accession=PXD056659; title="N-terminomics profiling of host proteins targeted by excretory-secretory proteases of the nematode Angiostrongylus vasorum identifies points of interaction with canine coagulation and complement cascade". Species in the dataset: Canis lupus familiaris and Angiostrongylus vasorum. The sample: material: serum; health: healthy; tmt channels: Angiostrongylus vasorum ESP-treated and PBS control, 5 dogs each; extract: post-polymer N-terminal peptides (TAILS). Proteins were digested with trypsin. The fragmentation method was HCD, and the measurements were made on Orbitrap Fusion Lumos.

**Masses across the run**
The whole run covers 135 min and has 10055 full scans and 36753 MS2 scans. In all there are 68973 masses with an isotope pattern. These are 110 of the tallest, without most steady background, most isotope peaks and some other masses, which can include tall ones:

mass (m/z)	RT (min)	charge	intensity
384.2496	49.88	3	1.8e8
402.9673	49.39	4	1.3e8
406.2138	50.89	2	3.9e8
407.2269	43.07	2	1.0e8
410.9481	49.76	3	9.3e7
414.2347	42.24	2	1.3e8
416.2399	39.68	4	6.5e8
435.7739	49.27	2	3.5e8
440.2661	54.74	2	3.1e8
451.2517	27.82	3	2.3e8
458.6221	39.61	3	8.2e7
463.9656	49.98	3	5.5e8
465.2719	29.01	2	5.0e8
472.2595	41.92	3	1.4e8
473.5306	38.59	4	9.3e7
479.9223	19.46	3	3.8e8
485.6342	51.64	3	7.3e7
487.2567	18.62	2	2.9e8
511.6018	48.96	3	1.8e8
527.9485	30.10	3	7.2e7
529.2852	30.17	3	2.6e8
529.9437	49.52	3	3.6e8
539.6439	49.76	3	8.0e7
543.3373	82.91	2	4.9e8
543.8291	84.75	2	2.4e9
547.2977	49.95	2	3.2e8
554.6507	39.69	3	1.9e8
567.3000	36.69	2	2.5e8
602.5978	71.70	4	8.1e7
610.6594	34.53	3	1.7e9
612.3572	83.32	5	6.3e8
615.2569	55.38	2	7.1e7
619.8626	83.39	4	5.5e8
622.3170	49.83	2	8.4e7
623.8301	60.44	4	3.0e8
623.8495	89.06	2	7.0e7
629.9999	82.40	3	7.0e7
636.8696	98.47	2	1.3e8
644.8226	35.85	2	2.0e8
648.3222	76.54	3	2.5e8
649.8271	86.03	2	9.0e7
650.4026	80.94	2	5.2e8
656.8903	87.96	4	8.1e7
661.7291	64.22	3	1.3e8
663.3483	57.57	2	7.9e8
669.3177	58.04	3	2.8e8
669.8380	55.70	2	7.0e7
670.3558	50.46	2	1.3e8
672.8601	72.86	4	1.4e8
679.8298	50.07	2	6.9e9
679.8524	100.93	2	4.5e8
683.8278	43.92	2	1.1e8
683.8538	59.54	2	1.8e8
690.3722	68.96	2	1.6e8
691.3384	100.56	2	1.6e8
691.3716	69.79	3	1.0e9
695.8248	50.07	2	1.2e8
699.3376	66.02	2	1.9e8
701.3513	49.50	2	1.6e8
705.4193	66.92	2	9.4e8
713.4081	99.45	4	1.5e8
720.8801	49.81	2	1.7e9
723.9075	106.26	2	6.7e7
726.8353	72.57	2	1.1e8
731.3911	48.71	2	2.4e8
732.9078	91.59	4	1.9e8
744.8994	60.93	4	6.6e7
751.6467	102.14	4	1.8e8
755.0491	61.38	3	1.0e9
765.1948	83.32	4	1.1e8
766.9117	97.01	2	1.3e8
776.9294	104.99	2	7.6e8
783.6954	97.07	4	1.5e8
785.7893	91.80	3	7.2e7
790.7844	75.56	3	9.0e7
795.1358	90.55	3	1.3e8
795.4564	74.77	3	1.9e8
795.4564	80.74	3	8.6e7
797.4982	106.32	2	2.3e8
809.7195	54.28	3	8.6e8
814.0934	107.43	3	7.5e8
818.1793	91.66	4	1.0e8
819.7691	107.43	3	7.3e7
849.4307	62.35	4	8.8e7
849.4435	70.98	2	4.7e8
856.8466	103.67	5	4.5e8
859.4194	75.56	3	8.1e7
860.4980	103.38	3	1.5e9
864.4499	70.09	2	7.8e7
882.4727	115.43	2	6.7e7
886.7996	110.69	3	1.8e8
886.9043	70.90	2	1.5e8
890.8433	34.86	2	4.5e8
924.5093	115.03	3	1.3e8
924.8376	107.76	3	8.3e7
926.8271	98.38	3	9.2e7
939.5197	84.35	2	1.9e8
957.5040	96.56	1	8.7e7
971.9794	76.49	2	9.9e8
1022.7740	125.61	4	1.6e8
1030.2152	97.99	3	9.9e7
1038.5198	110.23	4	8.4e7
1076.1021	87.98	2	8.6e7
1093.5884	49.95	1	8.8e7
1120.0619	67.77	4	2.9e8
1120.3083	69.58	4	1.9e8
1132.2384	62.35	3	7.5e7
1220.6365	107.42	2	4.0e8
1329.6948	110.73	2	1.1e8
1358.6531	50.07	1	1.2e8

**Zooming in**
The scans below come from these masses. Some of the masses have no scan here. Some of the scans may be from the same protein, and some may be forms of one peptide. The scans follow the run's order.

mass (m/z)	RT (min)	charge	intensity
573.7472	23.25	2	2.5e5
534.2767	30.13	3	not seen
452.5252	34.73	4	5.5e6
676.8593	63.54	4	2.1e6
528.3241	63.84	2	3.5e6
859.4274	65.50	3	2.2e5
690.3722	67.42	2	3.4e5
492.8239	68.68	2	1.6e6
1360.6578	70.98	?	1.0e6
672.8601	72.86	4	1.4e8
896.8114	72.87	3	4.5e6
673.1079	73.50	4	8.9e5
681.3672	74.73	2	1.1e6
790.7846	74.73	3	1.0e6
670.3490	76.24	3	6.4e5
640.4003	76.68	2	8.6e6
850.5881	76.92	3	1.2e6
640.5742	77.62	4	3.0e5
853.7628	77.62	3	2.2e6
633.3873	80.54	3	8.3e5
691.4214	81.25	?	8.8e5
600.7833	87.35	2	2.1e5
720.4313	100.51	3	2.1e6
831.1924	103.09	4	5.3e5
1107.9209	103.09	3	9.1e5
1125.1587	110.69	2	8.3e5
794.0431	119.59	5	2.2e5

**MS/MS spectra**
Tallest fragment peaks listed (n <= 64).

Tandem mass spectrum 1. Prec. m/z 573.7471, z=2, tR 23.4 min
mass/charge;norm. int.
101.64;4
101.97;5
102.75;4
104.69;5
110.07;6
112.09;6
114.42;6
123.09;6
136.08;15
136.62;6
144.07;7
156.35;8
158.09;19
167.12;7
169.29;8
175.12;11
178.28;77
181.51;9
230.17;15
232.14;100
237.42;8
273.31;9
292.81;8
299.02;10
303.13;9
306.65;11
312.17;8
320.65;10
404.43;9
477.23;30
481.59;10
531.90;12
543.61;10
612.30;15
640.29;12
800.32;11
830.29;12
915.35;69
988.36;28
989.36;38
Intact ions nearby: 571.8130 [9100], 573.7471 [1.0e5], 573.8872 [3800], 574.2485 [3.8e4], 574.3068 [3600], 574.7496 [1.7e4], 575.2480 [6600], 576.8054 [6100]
What each peak is: 112.09 [imm R-NH3], 136.08 [imm Y], 158.09 [y1-NH3], 175.12 [y1], 230.17 [tag ion], 232.14 [y2], 477.23 [b2], 612.30 [a3], 640.29 [b3], 800.32 [b4], 830.29 [y6], 915.35 [b5]
Ranking:
  [TMT6plex]-SC[Carbamidomethyl]YC[Carbamidomethyl]DGR (prob. 0.99)
Protein: Vitamin K-dependent protein S (PROS1, A0A8C0NRH8, Canis lupus)

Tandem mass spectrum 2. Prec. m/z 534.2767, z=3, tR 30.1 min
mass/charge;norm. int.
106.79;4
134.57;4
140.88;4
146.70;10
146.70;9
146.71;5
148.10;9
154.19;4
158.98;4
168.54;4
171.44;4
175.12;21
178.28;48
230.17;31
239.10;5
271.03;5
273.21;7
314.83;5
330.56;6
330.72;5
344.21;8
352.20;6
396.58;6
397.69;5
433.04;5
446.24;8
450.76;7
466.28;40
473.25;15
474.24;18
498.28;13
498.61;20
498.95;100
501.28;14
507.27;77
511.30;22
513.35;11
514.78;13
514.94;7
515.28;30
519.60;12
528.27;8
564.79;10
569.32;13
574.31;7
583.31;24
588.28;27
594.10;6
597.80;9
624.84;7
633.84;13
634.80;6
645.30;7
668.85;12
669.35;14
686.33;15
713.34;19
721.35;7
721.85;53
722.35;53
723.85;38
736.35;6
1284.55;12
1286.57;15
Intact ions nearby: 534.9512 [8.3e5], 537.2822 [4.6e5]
What each peak is: 175.12 [y1], 230.17 [tag ion], 344.21 [b1], 473.25 [b2], 507.27 [y6++], 528.27 [precursor-H2O+++], 564.79 [y7++], 574.31 [b6-H2O++], 583.31 [b6++], 588.28 [b3], 624.84 [b7-H2O++], 633.84 [b7++], 645.30 [b4]
Ranking:
  [TMT6plex]-NEDGYK[TMT6plex]TC[Carbamidomethyl]R (prob. 0.99)
Protein: Vitamin K-dependent protein S (PROS1, A0A8C0NRH8, Canis lupus)

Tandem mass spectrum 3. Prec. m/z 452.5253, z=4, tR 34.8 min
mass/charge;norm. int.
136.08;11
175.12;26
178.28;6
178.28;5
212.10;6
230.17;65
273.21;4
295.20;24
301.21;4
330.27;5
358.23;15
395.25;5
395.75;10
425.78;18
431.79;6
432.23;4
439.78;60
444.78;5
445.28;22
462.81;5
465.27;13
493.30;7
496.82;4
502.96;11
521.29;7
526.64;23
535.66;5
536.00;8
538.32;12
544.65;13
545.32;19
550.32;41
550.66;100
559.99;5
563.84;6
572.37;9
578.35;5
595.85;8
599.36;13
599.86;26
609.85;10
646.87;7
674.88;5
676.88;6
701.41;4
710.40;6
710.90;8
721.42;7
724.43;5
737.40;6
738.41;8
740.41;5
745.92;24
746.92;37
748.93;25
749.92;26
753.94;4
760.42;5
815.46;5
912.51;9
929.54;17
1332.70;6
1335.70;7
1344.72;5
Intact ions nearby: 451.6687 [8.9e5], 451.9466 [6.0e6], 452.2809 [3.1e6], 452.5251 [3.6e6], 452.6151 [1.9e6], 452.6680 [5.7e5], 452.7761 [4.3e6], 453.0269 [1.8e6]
What each peak is: 136.08 [imm Y], 175.12 [y1], 230.17 [tag ion], 273.21 [a1], 295.20 [y3++], 301.21 [b1], 358.23 [b2], 439.78 [b4++], 465.27 [y6++], 493.30 [a3], 502.96 [y9+++], 521.29 [b3], 545.32 [b6++], 572.37 [y3-NH3], 578.35 [internal GYK[TMT6plex]], 609.85 [b7++], 701.41 [y4-NH3], 753.94 [y9++], 815.46 [y5-NH3], 912.51 [y6-NH3], 929.54 [y6]
Ranking:
  [TMT6plex]-AGYK[TMT6plex]PNEGK[TMT6plex]R (prob. 0.99)
Protein: Prothrombin (F2, A0A8C0PX10, Canis lupus)

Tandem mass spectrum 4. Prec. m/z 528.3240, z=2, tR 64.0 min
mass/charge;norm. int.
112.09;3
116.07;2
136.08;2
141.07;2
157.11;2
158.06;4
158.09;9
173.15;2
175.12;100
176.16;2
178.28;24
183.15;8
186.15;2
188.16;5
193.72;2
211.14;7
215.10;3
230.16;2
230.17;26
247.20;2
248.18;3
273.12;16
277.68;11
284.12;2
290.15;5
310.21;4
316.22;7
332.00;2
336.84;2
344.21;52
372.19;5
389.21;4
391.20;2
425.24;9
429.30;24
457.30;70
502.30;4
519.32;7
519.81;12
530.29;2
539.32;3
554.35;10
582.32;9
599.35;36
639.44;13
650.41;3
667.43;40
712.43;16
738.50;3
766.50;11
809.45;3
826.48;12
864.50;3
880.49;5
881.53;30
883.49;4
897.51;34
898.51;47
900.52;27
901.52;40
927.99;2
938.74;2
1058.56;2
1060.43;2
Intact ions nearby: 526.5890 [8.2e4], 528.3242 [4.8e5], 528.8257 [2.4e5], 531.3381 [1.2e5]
What each peak is: 112.09 [imm R-NH3], 157.11 [y1-H2O], 158.09 [y1-NH3], 175.12 [y1], 183.15 [internal LP-CO], 211.14 [internal LP], 215.10 [internal VD], 230.17 [tag ion], 273.12 [y2-NH3], 290.15 [y2], 310.21 [internal PIV], 316.22 [a1], 344.21 [b1], 372.19 [y3-NH3], 389.21 [y3], 425.24 [internal PIVD], 429.30 [a2], 457.30 [b2], 502.30 [y4], 519.32 [precursor-H2O++], 519.81 [precursor-NH3++], 554.35 [b3], 582.32 [y5-NH3], 599.35 [y5], 639.44 [a4], 650.41 [b4-NH3], 667.43 [b4], 712.43 [y6], 738.50 [a5], 766.50 [b5], 864.50 [b6-NH3], 881.53 [b6]
Ranking:
  [TMT6plex]-NLPIVDR (prob. 0.99)
Protein: Prothrombin (F2, A0A8C0PX10, Canis lupus)

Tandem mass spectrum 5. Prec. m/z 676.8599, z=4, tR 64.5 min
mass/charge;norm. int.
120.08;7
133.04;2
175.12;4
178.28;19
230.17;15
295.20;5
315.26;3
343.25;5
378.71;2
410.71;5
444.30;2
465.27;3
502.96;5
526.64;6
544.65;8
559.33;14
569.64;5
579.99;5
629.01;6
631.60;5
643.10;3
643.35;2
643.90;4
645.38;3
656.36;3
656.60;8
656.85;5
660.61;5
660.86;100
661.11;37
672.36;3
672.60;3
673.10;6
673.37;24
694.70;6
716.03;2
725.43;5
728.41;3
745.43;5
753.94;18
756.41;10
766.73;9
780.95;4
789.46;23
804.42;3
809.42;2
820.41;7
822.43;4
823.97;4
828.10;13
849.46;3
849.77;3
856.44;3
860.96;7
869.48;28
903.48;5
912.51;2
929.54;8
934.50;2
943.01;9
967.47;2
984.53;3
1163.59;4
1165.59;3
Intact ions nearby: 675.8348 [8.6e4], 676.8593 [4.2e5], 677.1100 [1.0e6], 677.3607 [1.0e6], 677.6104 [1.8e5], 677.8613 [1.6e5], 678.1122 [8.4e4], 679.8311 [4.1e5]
Relative to scan 3, the neutral mass is about 897.34 Da heavier. Shared peaks include scan 3's y1, y3++, y6, y6++, y9++ and y9+++.
What each peak is: 120.08 [imm F], 133.04 [imm C(cam)], 175.12 [y1], 230.17 [tag ion], 295.20 [y3++], 315.26 [a1], 343.25 [b1], 444.30 [b2], 465.27 [y6++], 502.96 [y9+++], 526.64 [y10+++], 559.33 [b3], 579.99 [y11+++], 629.01 [y12+++], 643.90 [y7++], 645.38 [a4], 660.86 [precursor-CH4SO++++], 661.11 [precursor-CH4SO++++ isotope], 672.36 [precursor-H2O++++], 672.60 [precursor-NH3++++], 673.37 [b4], 716.03 [y14+++], 725.43 [y8++], 745.43 [y9-NH3++], 753.94 [y9++], 756.41 [b5-CH4SO], 780.95 [y10-NH3++], 789.46 [y10++], 820.41 [b5], 860.96 [y11-NH3++], 869.48 [y11++], 903.48 [b6-CH4SO], 912.51 [y6-NH3], 929.54 [y6], 934.50 [y12-NH3++], 943.01 [y12++], 967.47 [b6]
Ranking:
  [TMT6plex]-ITDNM[Oxidation]FC[Carbamidomethyl]AGYK[TMT6plex]PNEGK[TMT6plex]R (prob. 0.99)
Protein: Prothrombin (F2, A0A8C0PX10, Canis lupus)

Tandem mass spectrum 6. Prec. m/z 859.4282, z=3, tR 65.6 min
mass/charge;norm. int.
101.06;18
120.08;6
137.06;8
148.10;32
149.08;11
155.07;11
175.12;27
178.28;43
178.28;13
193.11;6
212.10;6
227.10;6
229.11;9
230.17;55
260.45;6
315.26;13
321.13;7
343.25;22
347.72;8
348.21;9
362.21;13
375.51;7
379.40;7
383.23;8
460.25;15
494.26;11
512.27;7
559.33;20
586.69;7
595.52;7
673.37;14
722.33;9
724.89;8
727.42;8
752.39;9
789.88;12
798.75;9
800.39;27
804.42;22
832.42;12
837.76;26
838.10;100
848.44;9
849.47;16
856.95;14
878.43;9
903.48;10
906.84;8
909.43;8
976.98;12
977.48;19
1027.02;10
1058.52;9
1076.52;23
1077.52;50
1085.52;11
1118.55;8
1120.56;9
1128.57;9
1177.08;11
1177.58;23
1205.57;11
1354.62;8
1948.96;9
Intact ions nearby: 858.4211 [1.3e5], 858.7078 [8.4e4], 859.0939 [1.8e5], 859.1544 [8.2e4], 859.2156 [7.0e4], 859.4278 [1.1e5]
What each peak is: 120.08 [imm F], 175.12 [y1], 230.17 [tag ion], 315.26 [a1], 343.25 [b1], 460.25 [y3], 559.33 [b3], 673.37 [b4], 724.89 [y10++], 800.39 [y6], 837.76 [precursor-CH4SO+++], 838.10 [precursor-CH4SO+++ isotope], 878.43 [y12++], 903.48 [b6-CH4SO], 1058.52 [b14++]
Ranking:
  [TMT6plex]-ITDNM[Oxidation]FC[Carbamidomethyl]AGYK[TMT6plex]PNEGK[Succinyl]R via the M+1 peak (prob. 0.90)
Protein: Prothrombin (F2, A0A8C0PX10, Canis lupus)

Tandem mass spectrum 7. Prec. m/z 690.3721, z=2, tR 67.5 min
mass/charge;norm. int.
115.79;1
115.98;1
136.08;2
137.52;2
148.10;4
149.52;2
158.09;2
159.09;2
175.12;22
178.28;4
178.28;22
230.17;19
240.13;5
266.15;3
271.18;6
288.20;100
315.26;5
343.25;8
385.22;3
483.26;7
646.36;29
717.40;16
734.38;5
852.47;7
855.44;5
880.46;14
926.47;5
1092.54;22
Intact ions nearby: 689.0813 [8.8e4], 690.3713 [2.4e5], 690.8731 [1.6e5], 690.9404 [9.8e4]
What each peak is: 136.08 [imm Y], 158.09 [y1-NH3], 175.12 [y1], 230.17 [tag ion], 271.18 [y2-NH3], 288.20 [y2], 315.26 [a1], 343.25 [b1], 385.22 [y3-H2O], 483.26 [y4-NH3], 646.36 [b4], 717.40 [b5], 734.38 [y6], 852.47 [a6], 880.46 [b6], 1092.54 [b8]
Ranking:
  [TMT6plex]-LSTDAYPDLR (prob. 0.99)
Protein: Vitamin K-dependent protein S (PROS1, A0A8C0NRH8, Canis lupus)

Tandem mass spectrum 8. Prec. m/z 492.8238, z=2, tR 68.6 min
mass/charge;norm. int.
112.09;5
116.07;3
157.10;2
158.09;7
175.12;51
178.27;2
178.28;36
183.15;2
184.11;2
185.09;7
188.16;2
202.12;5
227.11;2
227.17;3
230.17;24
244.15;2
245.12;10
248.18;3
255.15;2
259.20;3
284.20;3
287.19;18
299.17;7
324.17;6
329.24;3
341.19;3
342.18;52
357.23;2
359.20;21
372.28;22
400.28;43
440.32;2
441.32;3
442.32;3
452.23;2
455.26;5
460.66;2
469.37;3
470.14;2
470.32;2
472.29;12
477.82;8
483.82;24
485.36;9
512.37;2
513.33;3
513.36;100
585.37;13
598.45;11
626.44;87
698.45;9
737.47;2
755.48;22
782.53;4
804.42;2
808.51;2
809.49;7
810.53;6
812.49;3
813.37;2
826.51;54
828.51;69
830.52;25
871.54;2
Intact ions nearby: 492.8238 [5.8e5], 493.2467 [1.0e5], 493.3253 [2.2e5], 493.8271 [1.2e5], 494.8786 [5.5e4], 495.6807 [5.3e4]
What each peak is: 112.09 [imm R-NH3], 157.10 [internal PS-CO], 158.09 [y1-NH3], 175.12 [y1], 185.09 [internal PS], 227.17 [internal IL], 230.17 [tag ion], 245.12 [y2-NH3], 259.20 [a1], 287.19 [b1], 341.19 [y3-H2O], 342.18 [y3-NH3], 359.20 [y3], 372.28 [a2], 400.28 [b2], 455.26 [y4-NH3], 472.29 [y4], 483.82 [precursor-H2O++], 485.36 [a3], 513.36 [b3], 585.37 [y5], 598.45 [a4], 626.44 [b4], 698.45 [y6], 782.53 [a6], 810.53 [b6]
Ranking:
  [TMT6plex]-GILLPSR (prob. 0.95)
Protein: Fibrinogen alpha chain (FGA, A0A8I3NBI4, Canis lupus)

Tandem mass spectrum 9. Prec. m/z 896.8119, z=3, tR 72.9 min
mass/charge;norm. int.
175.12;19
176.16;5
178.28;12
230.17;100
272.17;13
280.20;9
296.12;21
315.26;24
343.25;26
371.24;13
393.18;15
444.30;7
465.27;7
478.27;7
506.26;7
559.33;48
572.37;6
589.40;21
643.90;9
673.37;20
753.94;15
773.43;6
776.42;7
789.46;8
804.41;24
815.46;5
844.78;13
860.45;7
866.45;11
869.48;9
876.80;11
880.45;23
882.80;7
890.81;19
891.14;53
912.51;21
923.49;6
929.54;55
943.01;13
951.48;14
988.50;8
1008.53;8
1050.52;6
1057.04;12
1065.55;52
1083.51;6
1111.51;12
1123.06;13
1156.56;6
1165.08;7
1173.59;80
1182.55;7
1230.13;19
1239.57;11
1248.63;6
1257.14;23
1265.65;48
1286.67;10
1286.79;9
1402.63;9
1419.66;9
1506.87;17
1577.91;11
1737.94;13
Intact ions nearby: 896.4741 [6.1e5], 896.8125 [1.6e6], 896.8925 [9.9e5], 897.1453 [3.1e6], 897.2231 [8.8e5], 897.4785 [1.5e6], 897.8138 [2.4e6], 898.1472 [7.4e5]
Compared with scan 5, the neutral mass is about 16.00 Da lighter. Shared peaks include that scan's y1, y6, y6++, y7++, y9++, y10++, y11++ and y12++. Moved by the same mass: scan 5's b5 to 804.41, b6 to 951.48.
What each peak is: 175.12 [y1], 230.17 [tag ion], 315.26 [a1], 343.25 [b1], 444.30 [b2], 465.27 [y6++], 559.33 [b3], 572.37 [y3-NH3], 589.40 [y3], 643.90 [y7++], 673.37 [b4], 753.94 [y9++], 776.42 [a5], 789.46 [y10++], 804.41 [b5], 815.46 [y5-NH3], 869.48 [y11++], 880.45 [b11++], 890.81 [precursor-H2O+++], 891.14 [precursor-NH3+++], 912.51 [y6-NH3], 923.49 [a6], 929.54 [y6], 943.01 [y12++], 951.48 [b6], 1008.53 [y13++], 1050.52 [b14++], 1057.04 [y14-NH3++], 1065.55 [y14++], 1083.51 [a7], 1111.51 [b7], 1123.06 [y15++], 1165.08 [y16-NH3++], 1173.59 [y16++], 1182.55 [b8], 1239.57 [b9], 1286.79 [y7], 1402.63 [b10], 1506.87 [y9], 1577.91 [y10], 1737.94 [y11]
Ranking:
  [TMT6plex]-ITDNMFC[Carbamidomethyl]AGYK[TMT6plex]PNEGK[TMT6plex]R (prob. 0.99)
Protein: Prothrombin (F2, A0A8C0PX10, Canis lupus)

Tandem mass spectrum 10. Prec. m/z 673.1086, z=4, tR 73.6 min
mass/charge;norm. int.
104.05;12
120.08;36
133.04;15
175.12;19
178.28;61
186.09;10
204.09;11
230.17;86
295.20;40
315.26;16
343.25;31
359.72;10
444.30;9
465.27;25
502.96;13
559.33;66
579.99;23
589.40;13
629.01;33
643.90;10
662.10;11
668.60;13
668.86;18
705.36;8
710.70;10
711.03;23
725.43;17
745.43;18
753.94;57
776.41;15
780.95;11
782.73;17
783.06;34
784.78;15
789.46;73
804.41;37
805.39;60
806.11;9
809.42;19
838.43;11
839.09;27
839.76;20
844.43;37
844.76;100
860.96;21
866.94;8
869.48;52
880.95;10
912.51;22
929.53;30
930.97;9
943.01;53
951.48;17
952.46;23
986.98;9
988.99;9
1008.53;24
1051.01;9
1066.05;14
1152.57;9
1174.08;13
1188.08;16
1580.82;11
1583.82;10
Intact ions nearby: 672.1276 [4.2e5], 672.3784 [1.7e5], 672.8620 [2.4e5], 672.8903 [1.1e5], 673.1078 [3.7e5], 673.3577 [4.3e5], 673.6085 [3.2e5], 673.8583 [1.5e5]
Relative to scan 9, the neutral mass is about 0.99 Da heavier. The peaks in common include that scan's y6, y6++, y7++, y9++, y10++, y11++, y12++ and y13++. Moved by the same mass, divided by the ion's charge: that scan's b5 to 805.39, b6 to 952.46, b11++ to 880.95, b14++ to 1051.01, y14++ to 1066.05.
What each peak is: 104.05 [imm M], 120.08 [imm F], 133.04 [imm C(cam)], 175.12 [y1], 230.17 [tag ion], 295.20 [y3++], 315.26 [a1], 343.25 [b1], 359.72 [y4++], 444.30 [b2], 465.27 [y6++], 502.96 [y9+++], 559.33 [b3], 579.99 [y11+++], 589.40 [y3], 629.01 [y12+++], 643.90 [y7++], 668.60 [precursor-H2O++++], 668.86 [precursor-H2O++++ isotope], 711.03 [y14+++], 725.43 [y8++], 745.43 [y9-NH3++], 753.94 [y9++], 780.95 [y10-NH3++], 783.06 [y16+++], 789.46 [y10++], 805.39 [b5], 839.09 [b16+++], 860.96 [y11-NH3++], 869.48 [y11++], 880.95 [b11++], 912.51 [y6-NH3], 929.53 [y6], 943.01 [y12++], 952.46 [b6], 1008.53 [y13++], 1051.01 [b14++], 1066.05 [y14++], 1174.08 [y16++]
Ranking:
  [TMT6plex]-ITDN[Deamidated]MFC[Carbamidomethyl]AGYK[TMT6plex]PNEGK[TMT6plex]R (prob. 0.85)
  [TMT6plex]-ITDNMFC[Carbamidomethyl]AGYK[TMT6plex]PNEGK[TMT6plex]R via the M+1 peak (prob. 0.10)
Protein: Prothrombin (F2, A0A8C0PX10, Canis lupus)

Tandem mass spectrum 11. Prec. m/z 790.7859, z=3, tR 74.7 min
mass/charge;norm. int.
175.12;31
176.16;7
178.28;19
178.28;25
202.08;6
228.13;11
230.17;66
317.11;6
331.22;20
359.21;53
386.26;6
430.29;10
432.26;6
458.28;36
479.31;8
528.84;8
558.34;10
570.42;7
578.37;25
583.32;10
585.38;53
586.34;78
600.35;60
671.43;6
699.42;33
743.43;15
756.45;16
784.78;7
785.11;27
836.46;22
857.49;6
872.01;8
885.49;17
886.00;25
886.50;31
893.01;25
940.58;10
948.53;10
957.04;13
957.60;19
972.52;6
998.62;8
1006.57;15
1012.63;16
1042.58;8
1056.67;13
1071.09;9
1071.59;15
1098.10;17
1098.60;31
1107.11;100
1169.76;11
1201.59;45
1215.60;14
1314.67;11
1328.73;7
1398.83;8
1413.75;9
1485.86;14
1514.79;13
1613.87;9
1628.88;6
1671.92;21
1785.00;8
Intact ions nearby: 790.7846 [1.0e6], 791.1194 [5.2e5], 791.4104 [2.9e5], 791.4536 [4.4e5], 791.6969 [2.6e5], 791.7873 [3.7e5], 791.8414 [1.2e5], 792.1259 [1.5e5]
What each peak is: 175.12 [y1], 202.08 [internal SGG], 228.13 [internal VQ], 230.17 [tag ion], 317.11 [internal SGGD], 331.22 [a1], 359.21 [b1], 430.29 [a2], 432.26 [y4], 458.28 [b2], 479.31 [y7++], 528.84 [y8++], 558.34 [a3], 570.42 [internal LVK[TMT6plex]], 583.32 [y6-NH3], 585.38 [y9++], 586.34 [b3], 600.35 [y6], 671.43 [a4], 699.42 [b4], 743.43 [y13++], 756.45 [b5], 784.78 [precursor-H2O+++], 785.11 [precursor-NH3+++], 836.46 [y15++], 857.49 [a6], 885.49 [b6], 886.00 [b13++], 886.50 [b13++ isotope], 893.01 [y16++], 940.58 [y7-NH3], 948.53 [y17-NH3++], 957.04 [y17++], 957.60 [y7], 972.52 [b7], 1006.57 [y18++], 1056.67 [y8], 1169.76 [y9], 1201.59 [b10], 1314.67 [b11], 1398.83 [y12], 1413.75 [b12], 1485.86 [y13], 1671.92 [y15], 1785.00 [y16]
Ranking:
  [TMT6plex]-EVQLGESGGDLVK[TMT6plex]PAGSLR (prob. 0.75)
  none of these (prob. 0.25)

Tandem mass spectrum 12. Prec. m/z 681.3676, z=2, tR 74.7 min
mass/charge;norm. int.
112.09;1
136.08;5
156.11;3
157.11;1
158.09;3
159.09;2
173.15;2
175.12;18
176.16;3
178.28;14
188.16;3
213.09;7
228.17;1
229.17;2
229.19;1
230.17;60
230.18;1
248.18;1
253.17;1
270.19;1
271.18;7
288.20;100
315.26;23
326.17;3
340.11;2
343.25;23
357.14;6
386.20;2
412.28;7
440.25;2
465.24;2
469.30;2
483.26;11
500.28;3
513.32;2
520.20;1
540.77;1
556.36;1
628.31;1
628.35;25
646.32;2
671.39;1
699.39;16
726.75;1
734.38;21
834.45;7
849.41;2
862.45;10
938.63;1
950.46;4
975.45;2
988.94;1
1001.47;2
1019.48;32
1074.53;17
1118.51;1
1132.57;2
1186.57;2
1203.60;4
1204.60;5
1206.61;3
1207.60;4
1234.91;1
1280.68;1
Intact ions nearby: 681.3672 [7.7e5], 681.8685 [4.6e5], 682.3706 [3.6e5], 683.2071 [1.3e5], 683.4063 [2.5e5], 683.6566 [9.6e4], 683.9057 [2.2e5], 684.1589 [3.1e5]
Against scan 7, the neutral mass is about 18.01 Da lighter. Shared peaks include that scan's b1, y1, y2 and y6. Moved by the same mass: that scan's b4 to 628.35, b5 to 699.39, b6 to 862.45, b8 to 1074.53.
What each peak is: 112.09 [imm R-NH3], 136.08 [imm Y], 157.11 [y1-H2O], 158.09 [y1-NH3], 175.12 [y1], 213.09 [internal PD], 230.17 [tag ion], 270.19 [y2-H2O], 271.18 [y2-NH3], 288.20 [y2], 315.26 [a1], 326.17 [internal PDL], 343.25 [b1], 357.14 [internal S[Dehydrated]TDA], 386.20 [y3-NH3], 412.28 [b2], 483.26 [y4-NH3], 500.28 [y4], 513.32 [b3], 628.35 [b4], 646.32 [y5-NH3], 671.39 [a5], 699.39 [b5], 734.38 [y6], 834.45 [a6], 849.41 [y7], 862.45 [b6], 950.46 [y8], 1001.47 [y9-H2O], 1019.48 [y9], 1074.53 [b8]
Ranking:
  [TMT6plex]-LS[Dehydrated]TDAYPDLR (prob. 0.90)
Protein: Vitamin K-dependent protein S (PROS1, A0A8C0NRH8, Canis lupus)

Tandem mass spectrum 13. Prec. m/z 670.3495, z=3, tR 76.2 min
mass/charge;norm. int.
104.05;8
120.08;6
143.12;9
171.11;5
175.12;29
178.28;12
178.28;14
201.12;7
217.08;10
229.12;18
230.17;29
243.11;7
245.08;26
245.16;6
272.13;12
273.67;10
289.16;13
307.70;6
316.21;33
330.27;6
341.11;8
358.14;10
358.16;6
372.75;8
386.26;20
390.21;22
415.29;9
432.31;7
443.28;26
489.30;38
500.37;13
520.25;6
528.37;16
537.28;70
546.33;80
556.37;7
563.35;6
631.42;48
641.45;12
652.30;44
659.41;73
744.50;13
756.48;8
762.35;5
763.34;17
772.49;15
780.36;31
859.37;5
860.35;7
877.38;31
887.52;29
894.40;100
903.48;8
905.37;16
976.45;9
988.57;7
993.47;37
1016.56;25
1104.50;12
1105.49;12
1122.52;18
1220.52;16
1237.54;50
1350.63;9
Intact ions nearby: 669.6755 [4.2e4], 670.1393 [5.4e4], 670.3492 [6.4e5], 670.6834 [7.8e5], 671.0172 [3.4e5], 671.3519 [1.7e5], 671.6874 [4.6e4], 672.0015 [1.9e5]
What each peak is: 104.05 [imm M], 120.08 [imm F], 143.12 [internal GL-CO], 171.11 [internal GL], 175.12 [y1], 201.12 [internal ID-CO], 217.08 [internal DE-CO], 229.12 [internal ID], 230.17 [tag ion], 243.11 [internal NQ], 245.08 [internal DE], 245.16 [b2++], 272.13 [y2-NH3], 273.67 [b3++], 289.16 [y2], 358.14 [internal NQD], 358.16 [internal IDE], 390.21 [y3], 415.29 [internal K[TMT6plex]G], 489.30 [b2], 520.25 [y4-NH3], 528.37 [internal K[TMT6plex]GL], 537.28 [y4], 546.33 [b3], 631.42 [a4], 641.45 [internal K[TMT6plex]GLI], 652.30 [y5], 659.41 [b4], 744.50 [a5], 762.35 [y6-H2O], 763.34 [y6-NH3], 772.49 [b5], 780.36 [y6], 877.38 [y7-NH3], 887.52 [b6], 894.40 [y7], 976.45 [y8-NH3], 988.57 [a7], 993.47 [y8], 1016.56 [b7], 1104.50 [y9-H2O], 1105.49 [y9-NH3], 1122.52 [y9], 1220.52 [y10-NH3], 1237.54 [y10], 1350.63 [y11]
Ranking:
  MK[TMT6plex]GLIDEVNQDFTNR (prob. 0.99)
Protein: Fibrinogen alpha chain (FGA, A0A8I3NBI4, Canis lupus)

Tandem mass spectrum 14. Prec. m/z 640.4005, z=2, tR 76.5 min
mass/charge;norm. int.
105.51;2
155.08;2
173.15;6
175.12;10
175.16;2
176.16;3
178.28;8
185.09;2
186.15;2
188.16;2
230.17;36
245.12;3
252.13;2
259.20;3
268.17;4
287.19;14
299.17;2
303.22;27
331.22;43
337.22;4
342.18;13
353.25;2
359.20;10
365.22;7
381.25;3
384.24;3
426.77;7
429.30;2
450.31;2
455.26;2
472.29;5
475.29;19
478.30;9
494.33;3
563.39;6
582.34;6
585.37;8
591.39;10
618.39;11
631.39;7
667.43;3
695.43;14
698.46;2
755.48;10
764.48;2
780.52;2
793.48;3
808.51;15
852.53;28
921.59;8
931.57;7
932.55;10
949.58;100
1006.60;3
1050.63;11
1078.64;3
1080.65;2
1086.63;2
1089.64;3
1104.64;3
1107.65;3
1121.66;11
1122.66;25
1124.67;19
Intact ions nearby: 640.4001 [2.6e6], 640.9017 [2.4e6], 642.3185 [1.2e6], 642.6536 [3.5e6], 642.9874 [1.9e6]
Against scan 8, this peptide measures about 295.15 Da heavier. The peaks in common include scan 8's y1, y3, y4, y5 and y6. Shifted by that mass: that scan's b1 to 582.34 (b4 here), b2 to 695.43 (b5 here), b3 to 808.51 (b6 here), b4 to 921.59 (b7 here).
What each peak is: 155.08 [internal PG], 175.12 [y1], 185.09 [internal PS], 230.17 [tag ion], 245.12 [y2-NH3], 252.13 [internal PPG], 268.17 [internal PGI], 303.22 [a1], 331.22 [b1], 342.18 [y3-NH3], 359.20 [y3], 365.22 [internal PPGI], 381.25 [internal PGIL], 426.77 [y8++], 455.26 [y4-NH3], 472.29 [y4], 475.29 [y9++], 478.30 [internal PPGIL], 494.33 [internal PGILL], 582.34 [b4], 585.37 [y5], 591.39 [internal PPGILL], 631.39 [precursor-H2O++], 667.43 [a5], 695.43 [b5], 698.46 [y6], 755.48 [y7], 780.52 [a6], 808.51 [b6], 852.53 [y8], 921.59 [b7], 931.57 [y9-H2O], 932.55 [y9-NH3], 949.58 [y9]
Ranking:
  [TMT6plex]-TPPGILLPSR (prob. 0.99)
Protein: Fibrinogen alpha chain (FGA, A0A8I3NBI4, Canis lupus)

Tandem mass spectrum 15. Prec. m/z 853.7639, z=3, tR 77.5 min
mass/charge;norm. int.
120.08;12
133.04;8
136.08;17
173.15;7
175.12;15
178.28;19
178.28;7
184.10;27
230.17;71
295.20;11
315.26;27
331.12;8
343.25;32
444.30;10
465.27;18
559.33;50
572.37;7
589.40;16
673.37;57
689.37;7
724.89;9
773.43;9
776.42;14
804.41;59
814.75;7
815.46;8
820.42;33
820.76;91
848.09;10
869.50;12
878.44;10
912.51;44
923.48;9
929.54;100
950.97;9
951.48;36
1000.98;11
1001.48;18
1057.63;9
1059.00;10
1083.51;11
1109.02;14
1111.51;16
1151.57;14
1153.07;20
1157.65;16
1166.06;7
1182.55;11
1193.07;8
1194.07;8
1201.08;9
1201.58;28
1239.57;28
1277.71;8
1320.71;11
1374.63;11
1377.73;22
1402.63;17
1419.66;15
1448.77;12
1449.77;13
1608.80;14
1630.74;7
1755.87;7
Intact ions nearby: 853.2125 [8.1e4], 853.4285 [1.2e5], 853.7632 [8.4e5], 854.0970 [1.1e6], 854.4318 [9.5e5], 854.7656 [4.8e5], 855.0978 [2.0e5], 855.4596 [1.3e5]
Against scan 9, this peptide measures about 129.14 Da lighter. Shared peaks include that scan's b7, b8, b9, b10, y1, y3, y6 and y6++. Moved by the same mass, divided by the ion's charge: that scan's y7 to 1157.65, y9 to 1377.73, y9++ to 689.37, y10 to 1448.77, y10++ to 724.89.
What each peak is: 120.08 [imm F], 133.04 [imm C(cam)], 136.08 [imm Y], 175.12 [y1], 230.17 [tag ion], 295.20 [y3++], 315.26 [a1], 331.12 [internal TDN], 343.25 [b1], 444.30 [b2], 465.27 [y6++], 559.33 [b3], 572.37 [y3-NH3], 589.40 [y3], 673.37 [b4], 689.37 [y9++], 724.89 [y10++], 776.42 [a5], 804.41 [b5], 815.46 [y5-NH3], 848.09 [precursor-NH3+++], 878.44 [y12++], 912.51 [y6-NH3], 923.48 [a6], 929.54 [y6], 951.48 [b6], 1000.98 [y14++], 1001.48 [y14++ isotope], 1083.51 [a7], 1109.02 [y16++], 1111.51 [b7], 1157.65 [y7], 1182.55 [b8], 1239.57 [b9], 1320.71 [y8], 1374.63 [a10], 1377.73 [y9], 1402.63 [b10], 1448.77 [y10], 1449.77 [y10 isotope], 1608.80 [y11], 1630.74 [b11], 1755.87 [y12]
Ranking:
  [TMT6plex]-ITDNMFC[Carbamidomethyl]AGYK[Succinyl]PNEGK[TMT6plex]R (prob. 0.90)
Protein: Prothrombin (F2, A0A8C0PX10, Canis lupus)

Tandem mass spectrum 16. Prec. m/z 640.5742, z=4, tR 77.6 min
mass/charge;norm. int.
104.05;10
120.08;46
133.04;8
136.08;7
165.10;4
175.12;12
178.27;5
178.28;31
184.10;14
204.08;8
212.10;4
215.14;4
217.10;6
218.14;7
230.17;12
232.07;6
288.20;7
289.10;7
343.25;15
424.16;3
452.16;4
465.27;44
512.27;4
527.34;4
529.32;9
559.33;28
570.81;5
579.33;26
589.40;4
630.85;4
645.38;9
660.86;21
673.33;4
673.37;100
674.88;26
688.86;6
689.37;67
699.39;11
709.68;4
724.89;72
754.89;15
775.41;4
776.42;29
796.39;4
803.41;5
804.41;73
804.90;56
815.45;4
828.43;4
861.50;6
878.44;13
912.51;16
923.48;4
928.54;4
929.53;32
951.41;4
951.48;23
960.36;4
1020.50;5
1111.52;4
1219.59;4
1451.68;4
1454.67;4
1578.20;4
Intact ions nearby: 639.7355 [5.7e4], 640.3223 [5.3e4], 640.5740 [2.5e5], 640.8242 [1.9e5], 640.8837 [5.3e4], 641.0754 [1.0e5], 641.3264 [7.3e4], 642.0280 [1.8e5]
Same neutral mass as scan 15, at another charge and at about the same time. The peaks in common include scan 15's b7, y1, y3, y6, y6++, y9++, y10++ and y12++.
What each peak is: 104.05 [imm M], 120.08 [imm F], 133.04 [imm C(cam)], 136.08 [imm Y], 175.12 [y1], 204.08 [internal C[Carbamidomethyl]A-CO], 212.10 [internal PN], 230.17 [tag ion], 232.07 [internal C[Carbamidomethyl]A], 289.10 [internal C[Carbamidomethyl]AG], 343.25 [b1], 452.16 [internal C[Carbamidomethyl]AGY], 465.27 [y6++], 559.33 [b3], 570.81 [y7-NH3++], 579.33 [y7++], 589.40 [y3], 645.38 [a4], 660.86 [y8++], 673.37 [b4], 689.37 [y9++], 724.89 [y10++], 776.42 [a5], 796.39 [y11-NH3++], 804.41 [b5], 804.90 [y11++], 815.45 [y5-NH3], 878.44 [y12++], 912.51 [y6-NH3], 923.48 [a6], 929.53 [y6], 951.48 [b6], 1111.52 [b7]
Ranking:
  [TMT6plex]-ITDNMFC[Carbamidomethyl]AGYK[Succinyl]PNEGK[TMT6plex]R (prob. 0.90)
Protein: Prothrombin (F2, A0A8C0PX10, Canis lupus)

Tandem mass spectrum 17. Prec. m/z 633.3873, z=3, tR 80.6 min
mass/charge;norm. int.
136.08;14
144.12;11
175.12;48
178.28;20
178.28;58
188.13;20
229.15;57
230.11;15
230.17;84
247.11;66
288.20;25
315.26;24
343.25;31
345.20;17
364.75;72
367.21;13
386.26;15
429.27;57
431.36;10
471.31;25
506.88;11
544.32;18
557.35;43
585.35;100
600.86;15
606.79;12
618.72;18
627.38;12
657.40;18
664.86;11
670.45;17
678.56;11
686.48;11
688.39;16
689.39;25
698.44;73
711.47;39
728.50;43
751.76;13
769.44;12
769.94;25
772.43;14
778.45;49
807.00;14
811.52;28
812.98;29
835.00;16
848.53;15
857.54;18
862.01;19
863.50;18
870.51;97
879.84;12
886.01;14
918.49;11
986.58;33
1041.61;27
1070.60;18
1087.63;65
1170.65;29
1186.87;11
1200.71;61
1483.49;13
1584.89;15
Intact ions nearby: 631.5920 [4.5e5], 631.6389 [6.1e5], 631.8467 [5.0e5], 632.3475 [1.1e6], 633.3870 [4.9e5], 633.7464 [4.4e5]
What each peak is: 175.12 [y1], 230.17 [tag ion], 315.26 [a1], 343.25 [b1], 364.75 [y4++], 429.27 [y5++], 471.31 [b2], 544.32 [y7++], 585.35 [b3], 600.86 [y8++], 627.38 [precursor-H2O+++], 657.40 [y9++], 670.45 [a4], 698.44 [b4], 711.47 [y4-NH3], 728.50 [y4], 769.44 [y11-H2O++], 769.94 [y11-NH3++], 778.45 [y11++], 811.52 [b5], 812.98 [b10++], 857.54 [y5], 986.58 [y6], 1041.61 [b7], 1070.60 [y7-NH3], 1087.63 [y7], 1170.65 [b8], 1200.71 [y8]
Ranking:
  [TMT6plex]-IQNILTEEPK[TMT6plex]VR (prob. 0.99)
Protein: Paraoxonase (PON1, A0A8C0NUH5, Canis lupus)

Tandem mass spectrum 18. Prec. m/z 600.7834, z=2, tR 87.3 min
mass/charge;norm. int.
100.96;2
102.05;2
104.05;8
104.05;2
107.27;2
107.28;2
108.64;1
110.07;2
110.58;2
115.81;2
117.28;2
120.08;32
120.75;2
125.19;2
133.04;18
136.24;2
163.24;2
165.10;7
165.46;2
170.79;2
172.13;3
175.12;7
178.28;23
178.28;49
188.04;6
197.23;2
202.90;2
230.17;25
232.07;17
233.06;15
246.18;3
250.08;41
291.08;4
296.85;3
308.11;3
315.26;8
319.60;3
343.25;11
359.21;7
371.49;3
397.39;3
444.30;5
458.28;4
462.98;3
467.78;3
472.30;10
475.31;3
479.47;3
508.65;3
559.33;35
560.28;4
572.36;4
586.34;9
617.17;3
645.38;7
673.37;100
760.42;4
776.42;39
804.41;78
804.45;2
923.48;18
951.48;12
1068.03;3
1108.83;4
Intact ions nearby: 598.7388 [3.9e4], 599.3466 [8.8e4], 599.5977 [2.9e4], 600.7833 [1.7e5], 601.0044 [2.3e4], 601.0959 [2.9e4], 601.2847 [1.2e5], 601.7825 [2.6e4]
Relative to scan 9, the neutral mass is about 1487.86 Da lighter. Recurring here: that scan's b1, b2, b3, b4, b5 and b6. Shifted by that mass: that scan's y11 to 250.08 (y2 here).
What each peak is: 104.05 [imm M], 120.08 [imm F], 133.04 [imm C(cam)], 230.17 [tag ion], 232.07 [y2-H2O], 250.08 [y2], 308.11 [internal FC[Carbamidomethyl]], 315.26 [a1], 343.25 [b1], 444.30 [b2], 559.33 [b3], 645.38 [a4], 673.37 [b4], 776.42 [a5], 804.41 [b5], 923.48 [a6], 951.48 [b6]
Ranking:
  [TMT6plex]-ITDNMFC[Carbamidomethyl]A (prob. 0.98)
Protein: Prothrombin (F2, A0A8C0PX10, Canis lupus)

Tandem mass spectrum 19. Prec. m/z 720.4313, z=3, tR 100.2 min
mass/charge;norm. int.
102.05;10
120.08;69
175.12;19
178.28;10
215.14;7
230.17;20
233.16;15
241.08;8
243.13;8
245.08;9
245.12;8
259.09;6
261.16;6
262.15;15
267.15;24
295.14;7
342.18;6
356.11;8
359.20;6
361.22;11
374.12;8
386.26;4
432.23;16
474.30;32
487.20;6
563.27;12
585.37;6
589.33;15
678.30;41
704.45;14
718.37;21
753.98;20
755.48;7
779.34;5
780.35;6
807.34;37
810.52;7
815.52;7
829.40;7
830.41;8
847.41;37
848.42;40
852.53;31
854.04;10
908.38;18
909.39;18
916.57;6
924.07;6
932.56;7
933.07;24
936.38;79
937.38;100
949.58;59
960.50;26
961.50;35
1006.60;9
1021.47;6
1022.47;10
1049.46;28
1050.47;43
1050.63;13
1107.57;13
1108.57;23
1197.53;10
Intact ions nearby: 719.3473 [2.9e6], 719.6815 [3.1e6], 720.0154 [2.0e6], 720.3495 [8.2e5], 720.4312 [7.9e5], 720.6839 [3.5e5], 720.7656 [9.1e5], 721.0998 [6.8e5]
Compared with scan 14, this peptide measures about 879.49 Da heavier. The peaks in common include scan 14's y1, y3, y5, y7, y8 and y9.
What each peak is: 120.08 [imm F], 175.12 [y1], 230.17 [tag ion], 245.12 [y2-NH3], 262.15 [y2], 267.15 [a2], 295.14 [b2], 342.18 [y3-NH3], 359.20 [y3], 585.37 [y5], 704.45 [y11++], 753.98 [y12++], 755.48 [y7], 810.52 [y13++], 852.53 [y8], 854.04 [y14++], 924.07 [y16-H2O++], 932.56 [y9-NH3], 933.07 [y16++], 949.58 [y9], 1006.60 [y17++], 1050.63 [y10]
Ranking:
  FFGTSIVK[TMT6plex]TPPGILLPSR (prob. 0.99)
Protein: Fibrinogen alpha chain (FGA, A0A8I3NBI4, Canis lupus)

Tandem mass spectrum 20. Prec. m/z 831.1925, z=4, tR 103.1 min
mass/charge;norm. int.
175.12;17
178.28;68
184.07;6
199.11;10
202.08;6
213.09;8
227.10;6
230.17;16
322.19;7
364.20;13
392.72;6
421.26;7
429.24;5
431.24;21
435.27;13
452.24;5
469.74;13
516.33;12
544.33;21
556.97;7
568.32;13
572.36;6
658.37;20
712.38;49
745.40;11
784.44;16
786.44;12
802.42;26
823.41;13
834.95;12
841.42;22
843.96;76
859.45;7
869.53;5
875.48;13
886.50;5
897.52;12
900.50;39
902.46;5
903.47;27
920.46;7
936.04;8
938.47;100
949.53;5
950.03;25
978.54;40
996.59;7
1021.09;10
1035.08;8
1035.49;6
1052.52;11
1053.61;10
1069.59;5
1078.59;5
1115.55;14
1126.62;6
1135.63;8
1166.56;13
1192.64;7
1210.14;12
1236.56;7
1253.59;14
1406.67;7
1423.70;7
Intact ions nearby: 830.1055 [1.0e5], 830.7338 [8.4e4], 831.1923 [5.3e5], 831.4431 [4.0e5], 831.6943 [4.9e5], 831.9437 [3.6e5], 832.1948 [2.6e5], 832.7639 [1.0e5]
What each peak is: 175.12 [y1], 184.07 [internal NS-H2O], 199.11 [internal TP], 202.08 [internal NS], 213.09 [internal PD], 227.10 [internal PE], 230.17 [tag ion], 322.19 [y2], 421.26 [y3], 431.24 [b2], 469.74 [y8++], 516.33 [a3], 544.33 [b3], 568.32 [y4], 572.36 [internal DVK[TMT6plex]], 658.37 [b4], 712.38 [y6], 745.40 [b5], 784.44 [internal PDVK[TMT6plex]D], 786.44 [b11++], 802.42 [b6], 823.41 [y7-H2O], 834.95 [b12-H2O++], 841.42 [y7], 843.96 [b12++], 875.48 [a7], 897.52 [internal PDVK[TMT6plex]DL], 900.50 [b13++], 903.47 [b7], 920.46 [y8-H2O], 938.47 [y8], 950.03 [b14++], 978.54 [b15++], 1035.08 [b16++], 1035.49 [y9-NH3], 1052.52 [y9], 1069.59 [b17-H2O++], 1078.59 [b17++], 1115.55 [b9], 1126.62 [b18-H2O++], 1135.63 [b18++], 1166.56 [y10], 1192.64 [b19++], 1210.14 [y20++], 1236.56 [y11-NH3], 1253.59 [y11], 1406.67 [y13-NH3], 1423.70 [y13]
Ranking:
  [TMT6plex]-SNINSGTPDVK[TMT6plex]DLVGLSNNPEGSFVFR (prob. 0.99)
Protein: Nidogen-1 (A0A158P9V5, Angiostrongylus cantonensis)

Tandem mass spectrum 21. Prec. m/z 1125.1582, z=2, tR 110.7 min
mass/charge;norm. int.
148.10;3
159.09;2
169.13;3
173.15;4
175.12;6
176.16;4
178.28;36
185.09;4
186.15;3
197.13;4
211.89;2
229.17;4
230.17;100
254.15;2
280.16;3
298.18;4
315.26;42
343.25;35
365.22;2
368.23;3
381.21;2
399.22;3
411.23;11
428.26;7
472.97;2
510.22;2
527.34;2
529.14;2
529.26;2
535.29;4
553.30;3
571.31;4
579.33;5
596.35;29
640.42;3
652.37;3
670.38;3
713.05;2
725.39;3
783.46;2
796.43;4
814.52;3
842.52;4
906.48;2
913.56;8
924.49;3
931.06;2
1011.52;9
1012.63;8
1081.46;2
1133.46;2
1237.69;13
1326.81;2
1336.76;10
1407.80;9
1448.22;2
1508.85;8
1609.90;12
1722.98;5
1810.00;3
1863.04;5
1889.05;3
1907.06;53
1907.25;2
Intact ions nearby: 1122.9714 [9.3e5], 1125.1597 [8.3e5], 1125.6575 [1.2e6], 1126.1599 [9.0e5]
What each peak is: 169.13 [internal PV-CO], 175.12 [y1], 185.09 [internal PS], 197.13 [internal PV], 230.17 [tag ion], 254.15 [internal PVG], 280.16 [internal PSL-H2O], 298.18 [internal PSL], 315.26 [a1], 343.25 [b1], 365.22 [internal PAPV], 399.22 [internal PSLT], 411.23 [y4-NH3], 428.26 [y4], 527.34 [b3], 571.31 [internal PSLTTA], 579.33 [y6-NH3], 596.35 [y6], 640.42 [b4], 725.39 [y7], 796.43 [y8], 814.52 [a6], 842.52 [b6], 906.48 [y9-H2O], 913.56 [b7], 924.49 [y9], 1011.52 [y10], 1012.63 [b8], 1237.69 [y12], 1336.76 [y13], 1407.80 [y14], 1508.85 [y15], 1609.90 [y16], 1722.98 [y17], 1810.00 [y18], 1889.05 [y19-H2O], 1907.06 [y19]
Ranking:
  [TMT6plex]-IPSLTTAVLLSQAEPAPVGR (prob. 0.99)
Protein: Hepatocyte growth factor activator serine proteases (HGFAC, Q6QNF4, Canis lupus)

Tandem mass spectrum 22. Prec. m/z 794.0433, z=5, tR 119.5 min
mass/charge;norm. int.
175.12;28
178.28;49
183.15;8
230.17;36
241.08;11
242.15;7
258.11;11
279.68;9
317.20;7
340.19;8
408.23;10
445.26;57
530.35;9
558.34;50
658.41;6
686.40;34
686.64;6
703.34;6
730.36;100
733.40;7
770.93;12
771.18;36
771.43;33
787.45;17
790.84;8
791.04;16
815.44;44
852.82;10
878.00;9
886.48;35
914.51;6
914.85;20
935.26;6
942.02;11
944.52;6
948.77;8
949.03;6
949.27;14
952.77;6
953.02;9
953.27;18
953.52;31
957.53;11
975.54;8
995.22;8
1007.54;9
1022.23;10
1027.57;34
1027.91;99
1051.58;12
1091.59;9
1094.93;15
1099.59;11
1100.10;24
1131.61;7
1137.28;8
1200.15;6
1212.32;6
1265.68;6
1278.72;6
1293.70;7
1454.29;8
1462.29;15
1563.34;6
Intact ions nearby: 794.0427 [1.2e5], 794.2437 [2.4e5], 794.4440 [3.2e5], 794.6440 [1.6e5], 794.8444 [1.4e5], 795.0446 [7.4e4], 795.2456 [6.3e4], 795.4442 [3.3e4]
What each peak is: 175.12 [y1], 230.17 [tag ion], 317.20 [b1], 340.19 [internal PLE], 445.26 [b2], 530.35 [a3], 558.34 [b3], 658.41 [a4], 686.40 [b4], 733.40 [y14+++], 787.45 [a5], 815.44 [b5], 886.48 [b6], 914.51 [y16+++], 914.85 [y16+++ isotope], 942.02 [y11++], 957.53 [y17+++], 995.22 [y18+++], 1007.54 [y12++], 1027.57 [y19+++], 1027.91 [y19+++ isotope], 1099.59 [y14++], 1100.10 [y14++ isotope], 1265.68 [y8]
Ranking:
  [TMT6plex]-SQLQEAPLEWK[TMT6plex]ALMEMK[TMT6plex]QMK[TMT6plex]MTLER (prob. 0.99)
Protein: Fibrinogen alpha chain (FGA, A0A8I3NBI4, Canis lupus)

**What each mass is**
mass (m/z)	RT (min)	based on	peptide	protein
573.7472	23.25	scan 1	[TMT6plex]-SC[Carbamidomethyl]YC[Carbamidomethyl]DGR	PROS1
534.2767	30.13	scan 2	[TMT6plex]-NEDGYK[TMT6plex]TC[Carbamidomethyl]R	PROS1
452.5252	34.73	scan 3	[TMT6plex]-AGYK[TMT6plex]PNEGK[TMT6plex]R	Prothrombin (A0A8C0PX10)
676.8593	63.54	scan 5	[TMT6plex]-ITDNM[Oxidation]FC[Carbamidomethyl]AGYK[TMT6plex]PNEGK[TMT6plex]R	Prothrombin (A0A8C0PX10)
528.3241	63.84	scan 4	[TMT6plex]-NLPIVDR	Prothrombin (A0A8C0PX10)
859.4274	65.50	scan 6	[TMT6plex]-ITDNM[Oxidation]FC[Carbamidomethyl]AGYK[TMT6plex]PNEGK[Succinyl]R via the M+1 peak	Prothrombin (A0A8C0PX10)
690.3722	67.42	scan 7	[TMT6plex]-LSTDAYPDLR	PROS1
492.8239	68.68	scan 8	[TMT6plex]-GILLPSR	FGA
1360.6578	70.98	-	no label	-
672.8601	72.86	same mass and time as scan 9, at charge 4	[TMT6plex]-ITDNMFC[Carbamidomethyl]AGYK[TMT6plex]PNEGK[TMT6plex]R	Prothrombin (A0A8C0PX10)
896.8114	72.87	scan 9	[TMT6plex]-ITDNMFC[Carbamidomethyl]AGYK[TMT6plex]PNEGK[TMT6plex]R	Prothrombin (A0A8C0PX10)
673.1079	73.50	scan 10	[TMT6plex]-ITDN[Deamidated]MFC[Carbamidomethyl]AGYK[TMT6plex]PNEGK[TMT6plex]R	Prothrombin (A0A8C0PX10)
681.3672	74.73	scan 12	[TMT6plex]-LS[Dehydrated]TDAYPDLR	PROS1
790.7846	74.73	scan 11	[TMT6plex]-EVQLGESGGDLVK[TMT6plex]PAGSLR (uncertain)	-
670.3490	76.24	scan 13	MK[TMT6plex]GLIDEVNQDFTNR	FGA
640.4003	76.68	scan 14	[TMT6plex]-TPPGILLPSR	FGA
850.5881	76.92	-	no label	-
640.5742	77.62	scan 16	[TMT6plex]-ITDNMFC[Carbamidomethyl]AGYK[Succinyl]PNEGK[TMT6plex]R	Prothrombin (A0A8C0PX10)
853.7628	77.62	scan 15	[TMT6plex]-ITDNMFC[Carbamidomethyl]AGYK[Succinyl]PNEGK[TMT6plex]R	Prothrombin (A0A8C0PX10)
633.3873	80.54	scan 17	[TMT6plex]-IQNILTEEPK[TMT6plex]VR	PON1
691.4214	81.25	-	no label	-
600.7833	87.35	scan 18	[TMT6plex]-ITDNMFC[Carbamidomethyl]A	Prothrombin (A0A8C0PX10)
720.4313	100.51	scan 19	FFGTSIVK[TMT6plex]TPPGILLPSR	FGA
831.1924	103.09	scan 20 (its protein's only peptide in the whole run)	[TMT6plex]-SNINSGTPDVK[TMT6plex]DLVGLSNNPEGSFVFR	Nidogen-1 (A0A158P9V5) (rests on one peptide)
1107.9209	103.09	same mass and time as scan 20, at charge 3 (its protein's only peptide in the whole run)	[TMT6plex]-SNINSGTPDVK[TMT6plex]DLVGLSNNPEGSFVFR	Nidogen-1 (A0A158P9V5) (rests on one peptide)
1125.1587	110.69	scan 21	[TMT6plex]-IPSLTTAVLLSQAEPAPVGR	HGFAC
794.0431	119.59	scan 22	[TMT6plex]-SQLQEAPLEWK[TMT6plex]ALMEMK[TMT6plex]QMK[TMT6plex]MTLER	FGA

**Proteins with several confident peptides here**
- Scans 1, 2, 7 and 12: 3 peptides of Vitamin K-dependent protein S (PROS1, A0A8C0NRH8, Canis lupus). These scans cover residues 102-111, 127-135 and 264-270 of its 788 residues.
- Scans 3, 4, 5, 6, 9, 10, 15, 16 and 18: 4 peptides of Prothrombin (F2, A0A8C0PX10, Canis lupus). These scans cover residues 526-532 and 543-559 of its 621 residues.
- Scans 8, 13, 14, 19 and 22: 5 peptides of Fibrinogen alpha chain (FGA, A0A8I3NBI4, Canis lupus). These scans cover residues 70-84, 239-263 and 565-582 of its 907 residues.